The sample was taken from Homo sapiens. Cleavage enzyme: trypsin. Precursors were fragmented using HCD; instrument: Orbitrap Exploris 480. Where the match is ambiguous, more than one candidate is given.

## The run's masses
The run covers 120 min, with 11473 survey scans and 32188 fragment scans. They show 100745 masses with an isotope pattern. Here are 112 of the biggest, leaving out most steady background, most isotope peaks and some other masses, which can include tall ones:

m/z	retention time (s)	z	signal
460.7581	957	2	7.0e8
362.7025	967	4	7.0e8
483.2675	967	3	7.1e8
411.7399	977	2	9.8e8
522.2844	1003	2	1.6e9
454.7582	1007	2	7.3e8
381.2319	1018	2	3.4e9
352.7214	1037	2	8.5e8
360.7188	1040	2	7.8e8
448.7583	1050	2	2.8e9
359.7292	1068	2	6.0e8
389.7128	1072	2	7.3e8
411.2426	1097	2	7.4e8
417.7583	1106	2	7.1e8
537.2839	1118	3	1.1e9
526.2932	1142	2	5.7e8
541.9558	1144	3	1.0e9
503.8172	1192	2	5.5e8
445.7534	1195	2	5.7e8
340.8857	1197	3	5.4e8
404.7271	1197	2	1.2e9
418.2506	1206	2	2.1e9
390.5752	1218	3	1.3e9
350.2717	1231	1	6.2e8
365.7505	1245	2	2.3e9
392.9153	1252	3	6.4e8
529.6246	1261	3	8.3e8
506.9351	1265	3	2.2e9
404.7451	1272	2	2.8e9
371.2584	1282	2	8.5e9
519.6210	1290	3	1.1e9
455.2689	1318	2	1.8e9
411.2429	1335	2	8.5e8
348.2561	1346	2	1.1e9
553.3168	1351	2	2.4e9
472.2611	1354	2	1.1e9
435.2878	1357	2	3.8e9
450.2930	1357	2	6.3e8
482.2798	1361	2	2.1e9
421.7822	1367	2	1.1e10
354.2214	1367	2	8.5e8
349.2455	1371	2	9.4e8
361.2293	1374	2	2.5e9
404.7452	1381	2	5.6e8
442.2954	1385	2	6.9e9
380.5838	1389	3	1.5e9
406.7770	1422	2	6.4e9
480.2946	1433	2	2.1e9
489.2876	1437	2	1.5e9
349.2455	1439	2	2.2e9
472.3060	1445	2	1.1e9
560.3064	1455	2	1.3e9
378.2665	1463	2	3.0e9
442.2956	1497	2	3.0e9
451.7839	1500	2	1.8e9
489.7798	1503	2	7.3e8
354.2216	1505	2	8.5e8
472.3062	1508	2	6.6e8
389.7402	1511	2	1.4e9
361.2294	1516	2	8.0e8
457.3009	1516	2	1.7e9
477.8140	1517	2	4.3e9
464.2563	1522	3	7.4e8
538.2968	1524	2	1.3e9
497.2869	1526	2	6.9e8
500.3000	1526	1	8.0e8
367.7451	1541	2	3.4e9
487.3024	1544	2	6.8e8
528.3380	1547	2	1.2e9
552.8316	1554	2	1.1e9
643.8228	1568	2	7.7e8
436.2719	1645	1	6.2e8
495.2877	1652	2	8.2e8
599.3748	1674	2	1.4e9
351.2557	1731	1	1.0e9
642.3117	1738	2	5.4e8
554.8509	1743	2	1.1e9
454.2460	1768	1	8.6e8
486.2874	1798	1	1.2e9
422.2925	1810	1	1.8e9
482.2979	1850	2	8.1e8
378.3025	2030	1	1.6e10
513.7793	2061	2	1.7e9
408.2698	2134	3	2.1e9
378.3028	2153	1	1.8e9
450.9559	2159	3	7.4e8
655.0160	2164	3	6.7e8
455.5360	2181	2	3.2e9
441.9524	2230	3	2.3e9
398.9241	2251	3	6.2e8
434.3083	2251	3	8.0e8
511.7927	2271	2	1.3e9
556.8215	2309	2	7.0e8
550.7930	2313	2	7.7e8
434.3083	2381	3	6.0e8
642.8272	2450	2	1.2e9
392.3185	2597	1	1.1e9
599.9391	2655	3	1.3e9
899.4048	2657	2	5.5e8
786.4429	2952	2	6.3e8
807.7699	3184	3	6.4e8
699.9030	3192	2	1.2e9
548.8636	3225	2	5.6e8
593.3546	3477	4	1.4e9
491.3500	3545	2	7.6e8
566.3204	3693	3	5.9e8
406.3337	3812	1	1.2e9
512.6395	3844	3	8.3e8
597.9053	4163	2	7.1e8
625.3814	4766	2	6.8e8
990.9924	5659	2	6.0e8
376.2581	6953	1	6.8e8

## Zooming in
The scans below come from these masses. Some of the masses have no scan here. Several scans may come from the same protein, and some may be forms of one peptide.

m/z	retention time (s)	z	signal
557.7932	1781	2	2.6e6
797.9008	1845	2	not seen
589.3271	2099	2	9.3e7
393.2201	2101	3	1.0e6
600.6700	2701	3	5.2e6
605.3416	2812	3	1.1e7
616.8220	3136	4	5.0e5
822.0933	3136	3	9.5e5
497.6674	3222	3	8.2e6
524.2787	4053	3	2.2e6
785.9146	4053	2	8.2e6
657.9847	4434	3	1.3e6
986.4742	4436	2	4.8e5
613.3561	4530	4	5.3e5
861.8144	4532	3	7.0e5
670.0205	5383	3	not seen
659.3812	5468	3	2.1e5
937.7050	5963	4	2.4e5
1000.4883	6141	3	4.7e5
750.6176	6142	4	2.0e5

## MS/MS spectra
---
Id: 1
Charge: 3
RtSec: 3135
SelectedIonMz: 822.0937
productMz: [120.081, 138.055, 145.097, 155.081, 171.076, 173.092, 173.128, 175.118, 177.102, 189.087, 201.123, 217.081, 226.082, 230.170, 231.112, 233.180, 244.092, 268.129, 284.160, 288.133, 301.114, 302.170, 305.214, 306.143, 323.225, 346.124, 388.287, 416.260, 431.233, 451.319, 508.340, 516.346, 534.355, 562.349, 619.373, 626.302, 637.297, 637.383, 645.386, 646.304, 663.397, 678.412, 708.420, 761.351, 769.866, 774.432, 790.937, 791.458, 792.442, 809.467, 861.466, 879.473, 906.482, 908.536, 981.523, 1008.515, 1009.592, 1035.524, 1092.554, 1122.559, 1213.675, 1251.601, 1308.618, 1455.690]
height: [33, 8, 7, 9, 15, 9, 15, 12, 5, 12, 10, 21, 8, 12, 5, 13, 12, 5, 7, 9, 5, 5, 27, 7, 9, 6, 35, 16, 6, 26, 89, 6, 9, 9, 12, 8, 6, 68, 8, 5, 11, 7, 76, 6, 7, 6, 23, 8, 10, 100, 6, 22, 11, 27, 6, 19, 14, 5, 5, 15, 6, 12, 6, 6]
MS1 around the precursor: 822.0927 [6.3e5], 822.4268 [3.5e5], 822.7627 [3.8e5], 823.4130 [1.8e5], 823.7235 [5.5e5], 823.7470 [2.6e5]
Putative peptide: SEETK[TMTpro]ENEGFTVTAEGK[TMTpro] [0.99]
Peak annotations: imm F (120.081); TA-CO internal (145.097); TA-H2O internal (155.081); TA internal (173.092); TV-CO internal (173.128); a2 (189.087); TV internal (201.123); b2 (217.081); EN-H2O internal (226.082); EN internal (244.092); TVT-H2O internal (284.160); GFT-H2O internal (288.133); NEG internal (301.114); TVT internal (302.170); whole tag (305.214); GFT internal (306.143); b3 (346.124); b5-H2O++ (431.233); y1 (451.319); y2 (508.340); TK[TMTpro]-H2O internal (516.346); TK[TMTpro] internal (534.355); K[TMTpro]E internal (562.349); y3-H2O (619.373); b8++ (626.302); y3 (637.383); ETK[TMTpro]-H2O internal (645.386); b9-NH3++ (646.304); ETK[TMTpro] internal (663.397); y4 (708.420); b11-H2O++ (769.866); y5-H2O (791.458); y5-NH3 (792.442); y5 (809.467); b5-H2O (861.466); b5 (879.473); y6 (908.536); b6 (1008.515); y7 (1009.592); b7 (1122.559); y9 (1213.675); b8 (1251.601); b9 (1308.618); b10 (1455.690)

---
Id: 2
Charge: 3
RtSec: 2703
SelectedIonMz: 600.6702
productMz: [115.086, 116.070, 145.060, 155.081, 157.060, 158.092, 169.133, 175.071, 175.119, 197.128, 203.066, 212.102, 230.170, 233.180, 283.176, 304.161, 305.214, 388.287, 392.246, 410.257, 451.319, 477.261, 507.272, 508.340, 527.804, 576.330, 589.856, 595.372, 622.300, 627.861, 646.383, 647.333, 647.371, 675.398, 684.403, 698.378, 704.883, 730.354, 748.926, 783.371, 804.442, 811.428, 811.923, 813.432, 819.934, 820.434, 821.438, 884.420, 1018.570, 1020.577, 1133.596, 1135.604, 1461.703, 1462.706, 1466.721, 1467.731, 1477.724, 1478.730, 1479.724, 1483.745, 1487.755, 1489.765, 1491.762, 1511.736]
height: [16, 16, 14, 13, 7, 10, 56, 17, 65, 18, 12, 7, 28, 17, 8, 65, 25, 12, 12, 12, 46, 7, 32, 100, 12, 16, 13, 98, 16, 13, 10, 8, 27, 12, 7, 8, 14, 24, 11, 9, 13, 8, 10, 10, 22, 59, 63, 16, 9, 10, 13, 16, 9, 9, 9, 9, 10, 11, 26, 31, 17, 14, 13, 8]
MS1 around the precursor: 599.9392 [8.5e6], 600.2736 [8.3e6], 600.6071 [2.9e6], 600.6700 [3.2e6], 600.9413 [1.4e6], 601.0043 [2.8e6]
Putative peptide: [TMTpro]-SDDK[TMTpro]VTLEER [0.99]
Peak annotations: y1-NH3 (158.092); y1 (175.119); y2 (304.161); whole tag (305.214); b1 (392.246); b2 (507.272); b4++ (527.804); y7++ (589.856); b3 (622.300); b6++ (627.861); y5 (647.333); y8++ (647.371); b7-H2O++ (675.398); b7++ (684.403); y9++ (704.883); b8++ (748.926); b9-H2O++ (804.442)

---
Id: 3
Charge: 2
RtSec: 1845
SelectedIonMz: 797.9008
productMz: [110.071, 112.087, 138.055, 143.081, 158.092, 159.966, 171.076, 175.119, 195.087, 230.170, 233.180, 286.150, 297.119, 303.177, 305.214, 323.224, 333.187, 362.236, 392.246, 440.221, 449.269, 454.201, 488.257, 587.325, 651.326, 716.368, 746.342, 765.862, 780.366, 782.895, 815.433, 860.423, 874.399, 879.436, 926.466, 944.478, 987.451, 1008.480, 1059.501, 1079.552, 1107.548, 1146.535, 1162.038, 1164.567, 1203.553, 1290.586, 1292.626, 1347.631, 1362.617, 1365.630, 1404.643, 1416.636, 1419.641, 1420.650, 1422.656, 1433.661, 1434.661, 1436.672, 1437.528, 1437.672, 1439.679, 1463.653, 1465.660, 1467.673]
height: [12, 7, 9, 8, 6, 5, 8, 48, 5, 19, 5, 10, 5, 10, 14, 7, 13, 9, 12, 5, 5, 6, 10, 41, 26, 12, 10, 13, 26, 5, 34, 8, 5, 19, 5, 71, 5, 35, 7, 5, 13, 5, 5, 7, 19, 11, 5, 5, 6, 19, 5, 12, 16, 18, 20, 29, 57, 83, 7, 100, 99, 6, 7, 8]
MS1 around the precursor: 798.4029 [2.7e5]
Putative peptide: [TMTpro]-SGSDEVQ[Deamidated]VGQQR [0.99]
Peak annotations: imm R-NH3 (112.087); y1-NH3 (158.092); y1 (175.119); y2-NH3 (286.150); y2 (303.177); whole tag (305.214); b1 (392.246); b2 (449.269); y4 (488.257); y5 (587.325); b4 (651.326); y6 (716.368); b5 (780.366); y7 (815.433); b6 (879.436); y8-H2O (926.466); y8 (944.478); b7 (1008.480); y9 (1059.501); a8 (1079.552); b8 (1107.548); y10 (1146.535); b9 (1164.567); y11 (1203.553); b10 (1292.626)

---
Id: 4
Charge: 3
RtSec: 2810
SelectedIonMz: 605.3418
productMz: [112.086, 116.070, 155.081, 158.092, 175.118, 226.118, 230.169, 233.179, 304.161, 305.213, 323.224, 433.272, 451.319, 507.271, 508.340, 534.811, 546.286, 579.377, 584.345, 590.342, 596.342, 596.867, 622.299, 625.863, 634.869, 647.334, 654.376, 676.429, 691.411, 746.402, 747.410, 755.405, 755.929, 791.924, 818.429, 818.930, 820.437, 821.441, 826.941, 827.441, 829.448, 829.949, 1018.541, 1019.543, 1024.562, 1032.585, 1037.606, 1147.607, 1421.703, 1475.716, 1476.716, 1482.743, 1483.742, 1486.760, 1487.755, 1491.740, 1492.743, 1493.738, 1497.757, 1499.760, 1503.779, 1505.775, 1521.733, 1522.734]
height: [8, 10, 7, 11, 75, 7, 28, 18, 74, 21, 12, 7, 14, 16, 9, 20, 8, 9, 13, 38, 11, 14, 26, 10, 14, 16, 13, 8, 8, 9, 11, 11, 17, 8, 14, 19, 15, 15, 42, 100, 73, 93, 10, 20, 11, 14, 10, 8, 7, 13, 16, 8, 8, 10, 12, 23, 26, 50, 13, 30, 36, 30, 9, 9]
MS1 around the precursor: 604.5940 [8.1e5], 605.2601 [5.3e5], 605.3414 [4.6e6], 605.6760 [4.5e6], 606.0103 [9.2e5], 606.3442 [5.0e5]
Putative peptide: no confident match

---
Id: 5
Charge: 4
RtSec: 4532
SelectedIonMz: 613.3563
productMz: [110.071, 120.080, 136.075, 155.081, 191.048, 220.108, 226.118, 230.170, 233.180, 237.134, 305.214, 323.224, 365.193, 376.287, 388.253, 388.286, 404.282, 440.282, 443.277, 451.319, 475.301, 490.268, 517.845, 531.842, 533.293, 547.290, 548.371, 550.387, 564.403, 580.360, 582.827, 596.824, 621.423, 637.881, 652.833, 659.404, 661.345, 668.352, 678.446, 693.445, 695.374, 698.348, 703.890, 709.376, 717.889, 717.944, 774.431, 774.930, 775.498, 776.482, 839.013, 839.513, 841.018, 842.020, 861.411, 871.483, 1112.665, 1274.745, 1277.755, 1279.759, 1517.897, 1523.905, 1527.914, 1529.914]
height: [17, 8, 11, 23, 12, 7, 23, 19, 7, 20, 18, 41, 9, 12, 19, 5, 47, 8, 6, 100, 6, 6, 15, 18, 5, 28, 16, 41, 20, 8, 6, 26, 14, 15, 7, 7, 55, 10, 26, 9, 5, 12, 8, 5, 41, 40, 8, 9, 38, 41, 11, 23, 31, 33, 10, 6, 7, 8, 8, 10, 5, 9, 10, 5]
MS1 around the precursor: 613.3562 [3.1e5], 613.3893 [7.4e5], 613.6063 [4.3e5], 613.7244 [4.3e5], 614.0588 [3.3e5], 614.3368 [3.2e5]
Putative peptide: [TMTpro]-VHQYFNVELIQPGAVK[TMTpro] [0.99]
Peak annotations: imm H (110.071); imm F (120.080); imm Y (136.075); PG internal (155.081); QP internal (226.118); whole tag (305.214); a1 (376.287); y5++ (388.253); b1 (404.282); y1 (451.319); b5++ (490.268); b6++ (547.290); y2 (550.387); b7++ (596.824); y3 (621.423); b8-NH3++ (652.833); b8++ (661.345); y4 (678.446); b9-NH3++ (709.376); b9++ (717.889); b10++ (774.431); b10++ 13C (774.930); y5 (775.498)

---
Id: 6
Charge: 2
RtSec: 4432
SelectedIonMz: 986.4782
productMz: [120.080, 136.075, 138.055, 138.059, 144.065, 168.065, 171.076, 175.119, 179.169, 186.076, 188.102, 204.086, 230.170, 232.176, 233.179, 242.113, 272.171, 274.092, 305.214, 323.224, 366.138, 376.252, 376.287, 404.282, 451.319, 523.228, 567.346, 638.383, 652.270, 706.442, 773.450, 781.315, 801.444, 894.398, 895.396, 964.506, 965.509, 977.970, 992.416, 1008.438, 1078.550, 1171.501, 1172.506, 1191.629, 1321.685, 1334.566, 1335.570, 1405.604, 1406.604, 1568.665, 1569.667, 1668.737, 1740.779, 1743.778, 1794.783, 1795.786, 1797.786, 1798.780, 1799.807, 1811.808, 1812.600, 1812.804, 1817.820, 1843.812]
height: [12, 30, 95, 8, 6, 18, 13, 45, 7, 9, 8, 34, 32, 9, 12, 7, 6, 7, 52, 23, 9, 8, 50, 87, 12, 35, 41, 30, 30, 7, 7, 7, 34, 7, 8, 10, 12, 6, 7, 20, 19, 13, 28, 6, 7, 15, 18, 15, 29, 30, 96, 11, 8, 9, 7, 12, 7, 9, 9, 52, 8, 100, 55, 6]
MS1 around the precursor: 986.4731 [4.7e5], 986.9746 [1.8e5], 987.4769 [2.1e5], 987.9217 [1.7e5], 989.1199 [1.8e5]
Putative peptide: [TMTpro]-VYAYYNLEESC[Carbamidomethyl]TR [0.99]
Peak annotations: imm Y (136.075); y1 (175.119); whole tag (305.214); a1 (376.287); b1 (404.282); y4 (523.228); b2 (567.346); b3 (638.383); y5 (652.270); a4 (773.450); y6 (781.315); b4 (801.444); y7 (894.398); b5 (964.506); b5 13C (965.509); parent-NH3++ (977.970); y8 (1008.438); b6 (1078.550); y9 (1171.501); b7 (1191.629); y10 (1334.566); y10 13C (1335.570); y11 (1405.604); y12 (1568.665)

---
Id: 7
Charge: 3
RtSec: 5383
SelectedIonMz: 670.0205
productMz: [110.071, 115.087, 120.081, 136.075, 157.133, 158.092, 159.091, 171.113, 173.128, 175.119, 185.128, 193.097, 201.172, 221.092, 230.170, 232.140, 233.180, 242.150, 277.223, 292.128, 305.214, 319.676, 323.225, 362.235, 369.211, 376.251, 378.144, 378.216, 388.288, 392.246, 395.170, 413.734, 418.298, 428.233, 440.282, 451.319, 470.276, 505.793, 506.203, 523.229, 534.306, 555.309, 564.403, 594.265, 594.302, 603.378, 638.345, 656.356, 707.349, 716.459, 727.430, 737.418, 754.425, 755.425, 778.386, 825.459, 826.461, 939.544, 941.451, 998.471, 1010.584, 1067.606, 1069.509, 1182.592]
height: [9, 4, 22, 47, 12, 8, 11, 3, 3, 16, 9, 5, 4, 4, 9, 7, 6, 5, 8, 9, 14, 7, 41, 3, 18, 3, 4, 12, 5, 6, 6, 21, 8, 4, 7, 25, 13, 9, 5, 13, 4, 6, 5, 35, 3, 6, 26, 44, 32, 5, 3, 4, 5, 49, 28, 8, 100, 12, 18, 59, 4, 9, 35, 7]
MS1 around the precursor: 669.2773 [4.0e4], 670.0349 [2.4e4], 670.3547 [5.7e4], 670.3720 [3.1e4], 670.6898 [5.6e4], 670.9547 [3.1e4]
Putative peptide: [TMTpro]-SYTVAIAGYALAQM[Dioxidation]GR [0.90]
Peak annotations: imm Y (136.075); AI-CO internal (157.133); y1-NH3 (158.092); VA internal (171.113); y1 (175.119); AI internal (185.128); GY-CO internal (193.097); GY internal (221.092); y2 (232.140); IAG internal (242.150); AGY internal (292.128); whole tag (305.214); y3-NH3 (378.144); b1 (392.246); y3 (395.170); y4-NH3 (506.203); y4 (523.229); b2 (555.309); y5 (594.265); b3-H2O (638.345); b3 (656.356); y6 (707.349); a4 (727.430); b4-H2O (737.418); b4 (755.425); y7 (778.386); b5 (826.461); b6 (939.544); y8 (941.451); y9 (998.471); b7 (1010.584); b8 (1067.606); y10 (1069.509); y11 (1182.592)

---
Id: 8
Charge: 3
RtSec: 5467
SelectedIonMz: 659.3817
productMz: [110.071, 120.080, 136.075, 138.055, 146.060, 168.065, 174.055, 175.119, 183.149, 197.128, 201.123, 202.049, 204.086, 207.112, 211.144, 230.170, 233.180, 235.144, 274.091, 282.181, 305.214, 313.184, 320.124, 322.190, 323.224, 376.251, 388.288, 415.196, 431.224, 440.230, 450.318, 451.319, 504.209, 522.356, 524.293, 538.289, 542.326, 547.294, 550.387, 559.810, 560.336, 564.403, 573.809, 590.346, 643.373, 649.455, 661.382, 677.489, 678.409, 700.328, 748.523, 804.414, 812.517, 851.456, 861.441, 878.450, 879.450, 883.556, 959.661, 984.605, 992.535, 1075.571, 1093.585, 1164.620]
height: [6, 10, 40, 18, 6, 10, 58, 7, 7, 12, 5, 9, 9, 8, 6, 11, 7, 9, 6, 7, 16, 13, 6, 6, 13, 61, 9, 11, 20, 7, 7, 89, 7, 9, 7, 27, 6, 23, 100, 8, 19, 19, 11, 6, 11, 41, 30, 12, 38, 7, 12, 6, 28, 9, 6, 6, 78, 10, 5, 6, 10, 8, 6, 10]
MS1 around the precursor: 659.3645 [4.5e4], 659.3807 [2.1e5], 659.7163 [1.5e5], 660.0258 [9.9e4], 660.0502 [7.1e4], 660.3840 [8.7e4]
Putative peptide: [TMTpro]-APSTW[Dioxidation]LTAYVVK[TMTpro] [0.90]
Peak annotations: imm Y (136.075); whole tag (305.214); TW[Dioxidation] internal (320.124); b1 (376.251); y1 (451.319); PSTW[Dioxidation] internal (504.209); b3-H2O (542.326); y2 (550.387); b3 (560.336); b4-H2O (643.373); y3 (649.455); b4 (661.382); y4 (812.517); a5 (851.456); b5-H2O (861.441); b5 (879.450); y5 (883.556); y6 (984.605); b6 (992.535); b7-H2O (1075.571); b7 (1093.585); b8 (1164.620)

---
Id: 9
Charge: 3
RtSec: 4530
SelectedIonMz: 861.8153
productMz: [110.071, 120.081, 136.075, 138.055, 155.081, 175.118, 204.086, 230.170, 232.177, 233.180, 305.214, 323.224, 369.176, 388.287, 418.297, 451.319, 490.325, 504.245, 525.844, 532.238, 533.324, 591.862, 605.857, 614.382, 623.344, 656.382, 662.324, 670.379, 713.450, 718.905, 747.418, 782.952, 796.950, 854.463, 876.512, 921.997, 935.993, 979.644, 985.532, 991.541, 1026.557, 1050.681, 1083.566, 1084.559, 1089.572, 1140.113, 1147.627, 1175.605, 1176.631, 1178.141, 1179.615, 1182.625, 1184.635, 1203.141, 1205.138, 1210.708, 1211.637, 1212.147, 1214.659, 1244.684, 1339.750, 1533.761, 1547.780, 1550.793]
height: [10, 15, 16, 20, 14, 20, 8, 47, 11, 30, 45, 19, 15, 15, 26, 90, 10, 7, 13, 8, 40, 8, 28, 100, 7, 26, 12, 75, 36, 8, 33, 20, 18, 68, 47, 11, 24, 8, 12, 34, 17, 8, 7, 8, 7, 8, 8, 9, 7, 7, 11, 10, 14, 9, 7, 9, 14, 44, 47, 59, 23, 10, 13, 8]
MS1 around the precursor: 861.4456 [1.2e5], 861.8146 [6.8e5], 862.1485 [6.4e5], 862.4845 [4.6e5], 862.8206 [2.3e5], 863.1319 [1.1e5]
Putative peptide: no confident match

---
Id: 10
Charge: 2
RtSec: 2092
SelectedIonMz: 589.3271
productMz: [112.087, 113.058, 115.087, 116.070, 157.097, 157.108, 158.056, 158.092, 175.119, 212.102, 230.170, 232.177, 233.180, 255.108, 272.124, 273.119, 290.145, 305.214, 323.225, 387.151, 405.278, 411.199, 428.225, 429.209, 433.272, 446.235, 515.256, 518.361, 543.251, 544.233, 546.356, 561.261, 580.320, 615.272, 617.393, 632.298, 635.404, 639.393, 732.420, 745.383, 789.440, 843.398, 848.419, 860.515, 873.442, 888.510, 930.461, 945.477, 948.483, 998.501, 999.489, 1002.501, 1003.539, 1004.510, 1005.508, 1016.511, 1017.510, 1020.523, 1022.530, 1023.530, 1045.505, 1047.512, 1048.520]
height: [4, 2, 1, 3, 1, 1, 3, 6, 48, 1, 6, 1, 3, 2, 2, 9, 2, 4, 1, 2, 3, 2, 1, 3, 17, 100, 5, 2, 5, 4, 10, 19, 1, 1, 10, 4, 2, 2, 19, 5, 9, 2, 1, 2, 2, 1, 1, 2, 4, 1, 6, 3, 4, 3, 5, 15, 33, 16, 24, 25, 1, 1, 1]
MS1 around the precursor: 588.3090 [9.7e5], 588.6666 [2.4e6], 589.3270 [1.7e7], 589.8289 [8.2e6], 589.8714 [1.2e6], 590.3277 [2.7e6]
Putative peptide: [TMTpro]-QLAN[Deamidated]GVDR [0.99]
Peak annotations: imm R-NH3 (112.087); GV internal (157.097); y1-H2O (157.108); y1-NH3 (158.092); y1 (175.119); N[Deamidated]GV internal (272.124); y2-NH3 (273.119); y2 (290.145); whole tag (305.214); N[Deamidated]GVD internal (387.151); a1 (405.278); y4-H2O (428.225); y4-NH3 (429.209); b1 (433.272); y4 (446.235); a2 (518.361); y5-H2O (543.251); y5-NH3 (544.233); b2 (546.356); y5 (561.261); parent-H2O++ (580.320); y6-NH3 (615.272); b3 (617.393); y6 (632.298); b4 (732.420); y7 (745.383); b5 (789.440); a6 (860.515); b6 (888.510); b7 (1003.539)

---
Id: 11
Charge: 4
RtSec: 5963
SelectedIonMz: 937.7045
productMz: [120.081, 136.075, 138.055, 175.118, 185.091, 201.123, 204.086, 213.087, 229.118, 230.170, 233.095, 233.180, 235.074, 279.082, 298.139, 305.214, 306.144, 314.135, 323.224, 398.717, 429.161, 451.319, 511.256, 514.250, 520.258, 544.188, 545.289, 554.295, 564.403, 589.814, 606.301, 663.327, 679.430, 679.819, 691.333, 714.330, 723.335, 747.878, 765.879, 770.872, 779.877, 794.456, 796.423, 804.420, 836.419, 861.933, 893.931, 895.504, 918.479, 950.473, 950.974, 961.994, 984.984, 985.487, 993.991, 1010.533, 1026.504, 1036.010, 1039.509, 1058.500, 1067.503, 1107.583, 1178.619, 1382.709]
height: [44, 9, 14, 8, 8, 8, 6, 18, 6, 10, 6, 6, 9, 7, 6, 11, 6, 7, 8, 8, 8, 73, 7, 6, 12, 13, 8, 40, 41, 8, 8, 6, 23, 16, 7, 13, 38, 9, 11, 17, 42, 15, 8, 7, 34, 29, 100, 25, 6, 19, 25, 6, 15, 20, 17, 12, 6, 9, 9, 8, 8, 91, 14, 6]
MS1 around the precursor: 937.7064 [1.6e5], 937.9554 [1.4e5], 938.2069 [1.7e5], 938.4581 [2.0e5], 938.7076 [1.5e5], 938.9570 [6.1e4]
Putative peptide: [TMTpro]-YRGDQDATM[Oxidation]SILDISM[Oxidation]MTGFAPDTDDLK[TMTpro] [0.85] or [TMTpro]-YRGDQDATM[Oxidation]SILDISMM[Oxidation]TGFAPDTDDLK[TMTpro] [0.15]
Positional isomers that this scan does not fully resolve.
Peak annotations, taking the likeliest candidate: imm F (120.081); imm Y (136.075); PD-CO internal (185.091); SI internal (201.123); PD internal (213.087); LD internal (229.118); MT internal (233.095); M[Oxidation]S internal (235.074); M[Oxidation]M internal (279.082); whole tag (305.214); TGF internal (306.144); PDT internal (314.135); b4++ (398.717); PDTD internal (429.161); y1 (451.319); b6-H2O++ (511.256); b6++ (520.258); PDTDD internal (544.188); y7-H2O++ (545.289); y7++ (554.295); y2 (564.403); y8++ (589.814); b8++ (606.301); y3 (679.430); b9++ (679.819); b10-H2O++ (714.330); b10++ (723.335); b11-H2O++ (770.872); b11++ (779.877); y4 (794.456); b4 (796.423); b12++ (836.419); b13++ (893.931); y5 (895.504); b14++ (950.473); b14++ 13C (950.974); b15-H2O++ (984.984); b15-H2O++ 13C (985.487); b15++ (993.991); y6 (1010.533); b6 (1039.509); b16-H2O++ (1058.500); b16++ (1067.503); y7 (1107.583); y8 (1178.619); y10 (1382.709)

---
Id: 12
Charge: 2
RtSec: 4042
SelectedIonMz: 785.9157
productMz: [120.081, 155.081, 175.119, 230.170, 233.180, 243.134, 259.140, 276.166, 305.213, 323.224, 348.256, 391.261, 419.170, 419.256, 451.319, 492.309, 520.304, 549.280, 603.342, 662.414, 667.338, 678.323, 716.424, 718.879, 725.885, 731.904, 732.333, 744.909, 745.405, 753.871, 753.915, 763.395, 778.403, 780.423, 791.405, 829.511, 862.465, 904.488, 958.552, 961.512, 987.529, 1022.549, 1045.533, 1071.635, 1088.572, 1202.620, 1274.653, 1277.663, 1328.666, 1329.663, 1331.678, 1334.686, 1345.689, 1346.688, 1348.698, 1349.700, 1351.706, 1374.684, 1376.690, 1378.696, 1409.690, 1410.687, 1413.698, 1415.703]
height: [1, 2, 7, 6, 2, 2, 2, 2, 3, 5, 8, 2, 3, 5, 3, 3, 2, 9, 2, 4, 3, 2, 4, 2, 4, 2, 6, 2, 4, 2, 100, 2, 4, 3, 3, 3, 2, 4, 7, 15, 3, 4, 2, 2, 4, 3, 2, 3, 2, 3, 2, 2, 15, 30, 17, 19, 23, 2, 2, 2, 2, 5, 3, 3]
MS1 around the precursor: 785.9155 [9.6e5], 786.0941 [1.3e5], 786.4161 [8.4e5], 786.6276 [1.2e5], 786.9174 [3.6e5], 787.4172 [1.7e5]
Putative peptide: [TMTpro]-NTM[Oxidation]ILEIC[Carbamidomethyl]TR [0.90]
Peak annotations: y1 (175.119); y2-NH3 (259.140); y2 (276.166); whole tag (305.213); a1 (391.261); y3-NH3 (419.170); b1 (419.256); a2 (492.309); b2 (520.304); y4 (549.280); b3-CH4SO (603.342); b3 (667.338); y5 (678.323); b4-CH4SO (716.424); parent-CH4SO++ (753.915); b4-NH3 (763.395); b4 (780.423); y6 (791.405); b5-CH4SO (829.511); y7 (904.488); b6-CH4SO (958.552); y8-CH4SO (987.529); b6 (1022.549); b7-CH4SO (1071.635); y9-CH4SO (1088.572); b8-H2O (1277.663); b9-H2O (1378.696)

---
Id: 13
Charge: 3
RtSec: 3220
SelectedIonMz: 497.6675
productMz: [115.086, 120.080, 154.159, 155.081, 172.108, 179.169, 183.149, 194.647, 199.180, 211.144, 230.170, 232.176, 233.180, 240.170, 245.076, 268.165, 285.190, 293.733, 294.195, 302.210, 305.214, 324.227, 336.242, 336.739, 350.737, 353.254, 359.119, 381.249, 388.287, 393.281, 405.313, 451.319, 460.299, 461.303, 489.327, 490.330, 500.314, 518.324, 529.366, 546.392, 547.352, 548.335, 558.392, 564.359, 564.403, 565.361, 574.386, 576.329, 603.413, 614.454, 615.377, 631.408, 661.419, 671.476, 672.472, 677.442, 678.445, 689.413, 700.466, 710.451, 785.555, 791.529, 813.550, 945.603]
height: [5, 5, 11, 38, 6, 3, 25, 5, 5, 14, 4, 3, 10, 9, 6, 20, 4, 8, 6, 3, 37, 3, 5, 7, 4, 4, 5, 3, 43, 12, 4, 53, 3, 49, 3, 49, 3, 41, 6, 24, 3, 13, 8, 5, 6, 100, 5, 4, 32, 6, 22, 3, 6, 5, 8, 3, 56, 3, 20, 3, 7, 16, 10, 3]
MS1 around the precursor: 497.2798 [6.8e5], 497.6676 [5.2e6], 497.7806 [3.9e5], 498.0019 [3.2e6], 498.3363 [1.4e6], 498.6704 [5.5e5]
Putative peptide: LK[TMTpro]GPLLNK[TMTpro] [0.99]
Peak annotations: GPL internal (268.165); b3++ (302.210); whole tag (305.214); PLL internal (324.227); b4++ (350.737); GPLL internal (381.249); y1 (451.319); b2-NH3 (529.366); b2 (546.392); y2-H2O (547.352); y2-NH3 (548.335); y2 (565.361); b3 (603.413); y3-NH3 (661.419); a4 (672.472); y3 (678.445); b4 (700.466); a5 (785.555); y4 (791.529); b5 (813.550); y6 (945.603)

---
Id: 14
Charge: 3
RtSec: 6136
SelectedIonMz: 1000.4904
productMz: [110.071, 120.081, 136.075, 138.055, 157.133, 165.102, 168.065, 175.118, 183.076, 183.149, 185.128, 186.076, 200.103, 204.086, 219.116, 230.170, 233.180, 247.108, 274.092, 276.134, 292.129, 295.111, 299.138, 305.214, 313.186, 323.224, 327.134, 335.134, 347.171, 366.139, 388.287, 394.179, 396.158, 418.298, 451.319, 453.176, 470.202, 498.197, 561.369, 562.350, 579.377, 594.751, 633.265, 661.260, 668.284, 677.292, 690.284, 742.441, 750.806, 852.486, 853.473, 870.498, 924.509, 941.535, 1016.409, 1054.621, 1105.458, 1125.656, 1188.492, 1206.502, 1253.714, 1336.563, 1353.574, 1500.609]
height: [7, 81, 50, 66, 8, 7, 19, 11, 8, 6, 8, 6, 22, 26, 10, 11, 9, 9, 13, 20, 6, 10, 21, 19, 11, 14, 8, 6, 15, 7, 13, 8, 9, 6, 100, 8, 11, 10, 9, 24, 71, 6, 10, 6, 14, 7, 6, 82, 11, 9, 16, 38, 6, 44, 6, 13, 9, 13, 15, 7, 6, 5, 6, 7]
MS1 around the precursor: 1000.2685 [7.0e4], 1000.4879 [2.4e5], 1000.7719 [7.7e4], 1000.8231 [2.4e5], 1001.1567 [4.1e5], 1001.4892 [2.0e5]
Putative peptide: YYGGGYGSTQATFM[Oxidation]VFQALAQYQK[TMTpro] [0.99]
Peak annotations: imm F (120.081); imm Y (136.075); AL-CO internal (157.133); AL internal (185.128); QA internal (200.103); M[Oxidation]V-CO internal (219.116); M[Oxidation]V internal (247.108); FQ internal (276.134); QY internal (292.129); FM[Oxidation] internal (295.111); a2 (299.138); whole tag (305.214); QAL internal (313.186); b2 (327.134); YGGG internal (335.134); FQA internal (347.171); FM[Oxidation]V internal (394.179); TFM[Oxidation] internal (396.158); y1 (451.319); a5 (470.202); b5 (498.197); y2-H2O (561.369); y2-NH3 (562.350); y2 (579.377); a6 (633.265); b6 (661.260); y3 (742.441); y4-H2O (852.486); y4-NH3 (853.473); y4 (870.498); y5-NH3 (924.509); y5 (941.535); b10-H2O (1016.409); y6 (1054.621); b11 (1105.458); y7 (1125.656); b12-H2O (1188.492); b12 (1206.502); y8 (1253.714); b13 (1353.574); b14 (1500.609)

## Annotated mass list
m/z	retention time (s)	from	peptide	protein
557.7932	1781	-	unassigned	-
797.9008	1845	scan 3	[TMTpro]-SGSDEVQ[Deamidated]VGQQR	C3
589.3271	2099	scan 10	[TMTpro]-QLAN[Deamidated]GVDR	C3
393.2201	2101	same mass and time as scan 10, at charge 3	[TMTpro]-QLAN[Deamidated]GVDR	C3
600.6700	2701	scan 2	[TMTpro]-SDDK[TMTpro]VTLEER	C3
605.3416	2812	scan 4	unassigned	-
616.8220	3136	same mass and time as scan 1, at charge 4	SEETK[TMTpro]ENEGFTVTAEGK[TMTpro]	C3
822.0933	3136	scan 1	SEETK[TMTpro]ENEGFTVTAEGK[TMTpro]	C3
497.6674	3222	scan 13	LK[TMTpro]GPLLNK[TMTpro]	C3
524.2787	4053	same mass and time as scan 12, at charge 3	[TMTpro]-NTM[Oxidation]ILEIC[Carbamidomethyl]TR	C3
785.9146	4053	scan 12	[TMTpro]-NTM[Oxidation]ILEIC[Carbamidomethyl]TR	C3
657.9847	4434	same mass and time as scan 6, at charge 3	[TMTpro]-VYAYYNLEESC[Carbamidomethyl]TR	C3
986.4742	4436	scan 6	[TMTpro]-VYAYYNLEESC[Carbamidomethyl]TR	C3
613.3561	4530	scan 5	[TMTpro]-VHQYFNVELIQPGAVK[TMTpro]	C3
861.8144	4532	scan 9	unassigned	-
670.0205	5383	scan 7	[TMTpro]-SYTVAIAGYALAQM[Dioxidation]GR	C3
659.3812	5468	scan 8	[TMTpro]-APSTW[Dioxidation]LTAYVVK[TMTpro]	C3
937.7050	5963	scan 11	[TMTpro]-YRGDQDATM[Oxidation]SILDISM[Oxidation]MTGFAPDTDDLK[TMTpro] (site uncertain)	C3
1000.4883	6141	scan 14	YYGGGYGSTQATFM[Oxidation]VFQALAQYQK[TMTpro]	C3
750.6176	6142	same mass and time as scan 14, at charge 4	YYGGGYGSTQATFM[Oxidation]VFQALAQYQK[TMTpro]	C3

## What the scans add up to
- Scans 1, 2, 3, 5, 6, 7, 8, 10, 11, 12, 13 and 14: 12 peptides of Complement C3 (C3, P01024). These scans cover residues 1073-1084, 1186-1209, 1261-1284, 1321-1337, 1382-1427, 1463-1491, 1523-1532 and 1571-1582 of its 1663 residues.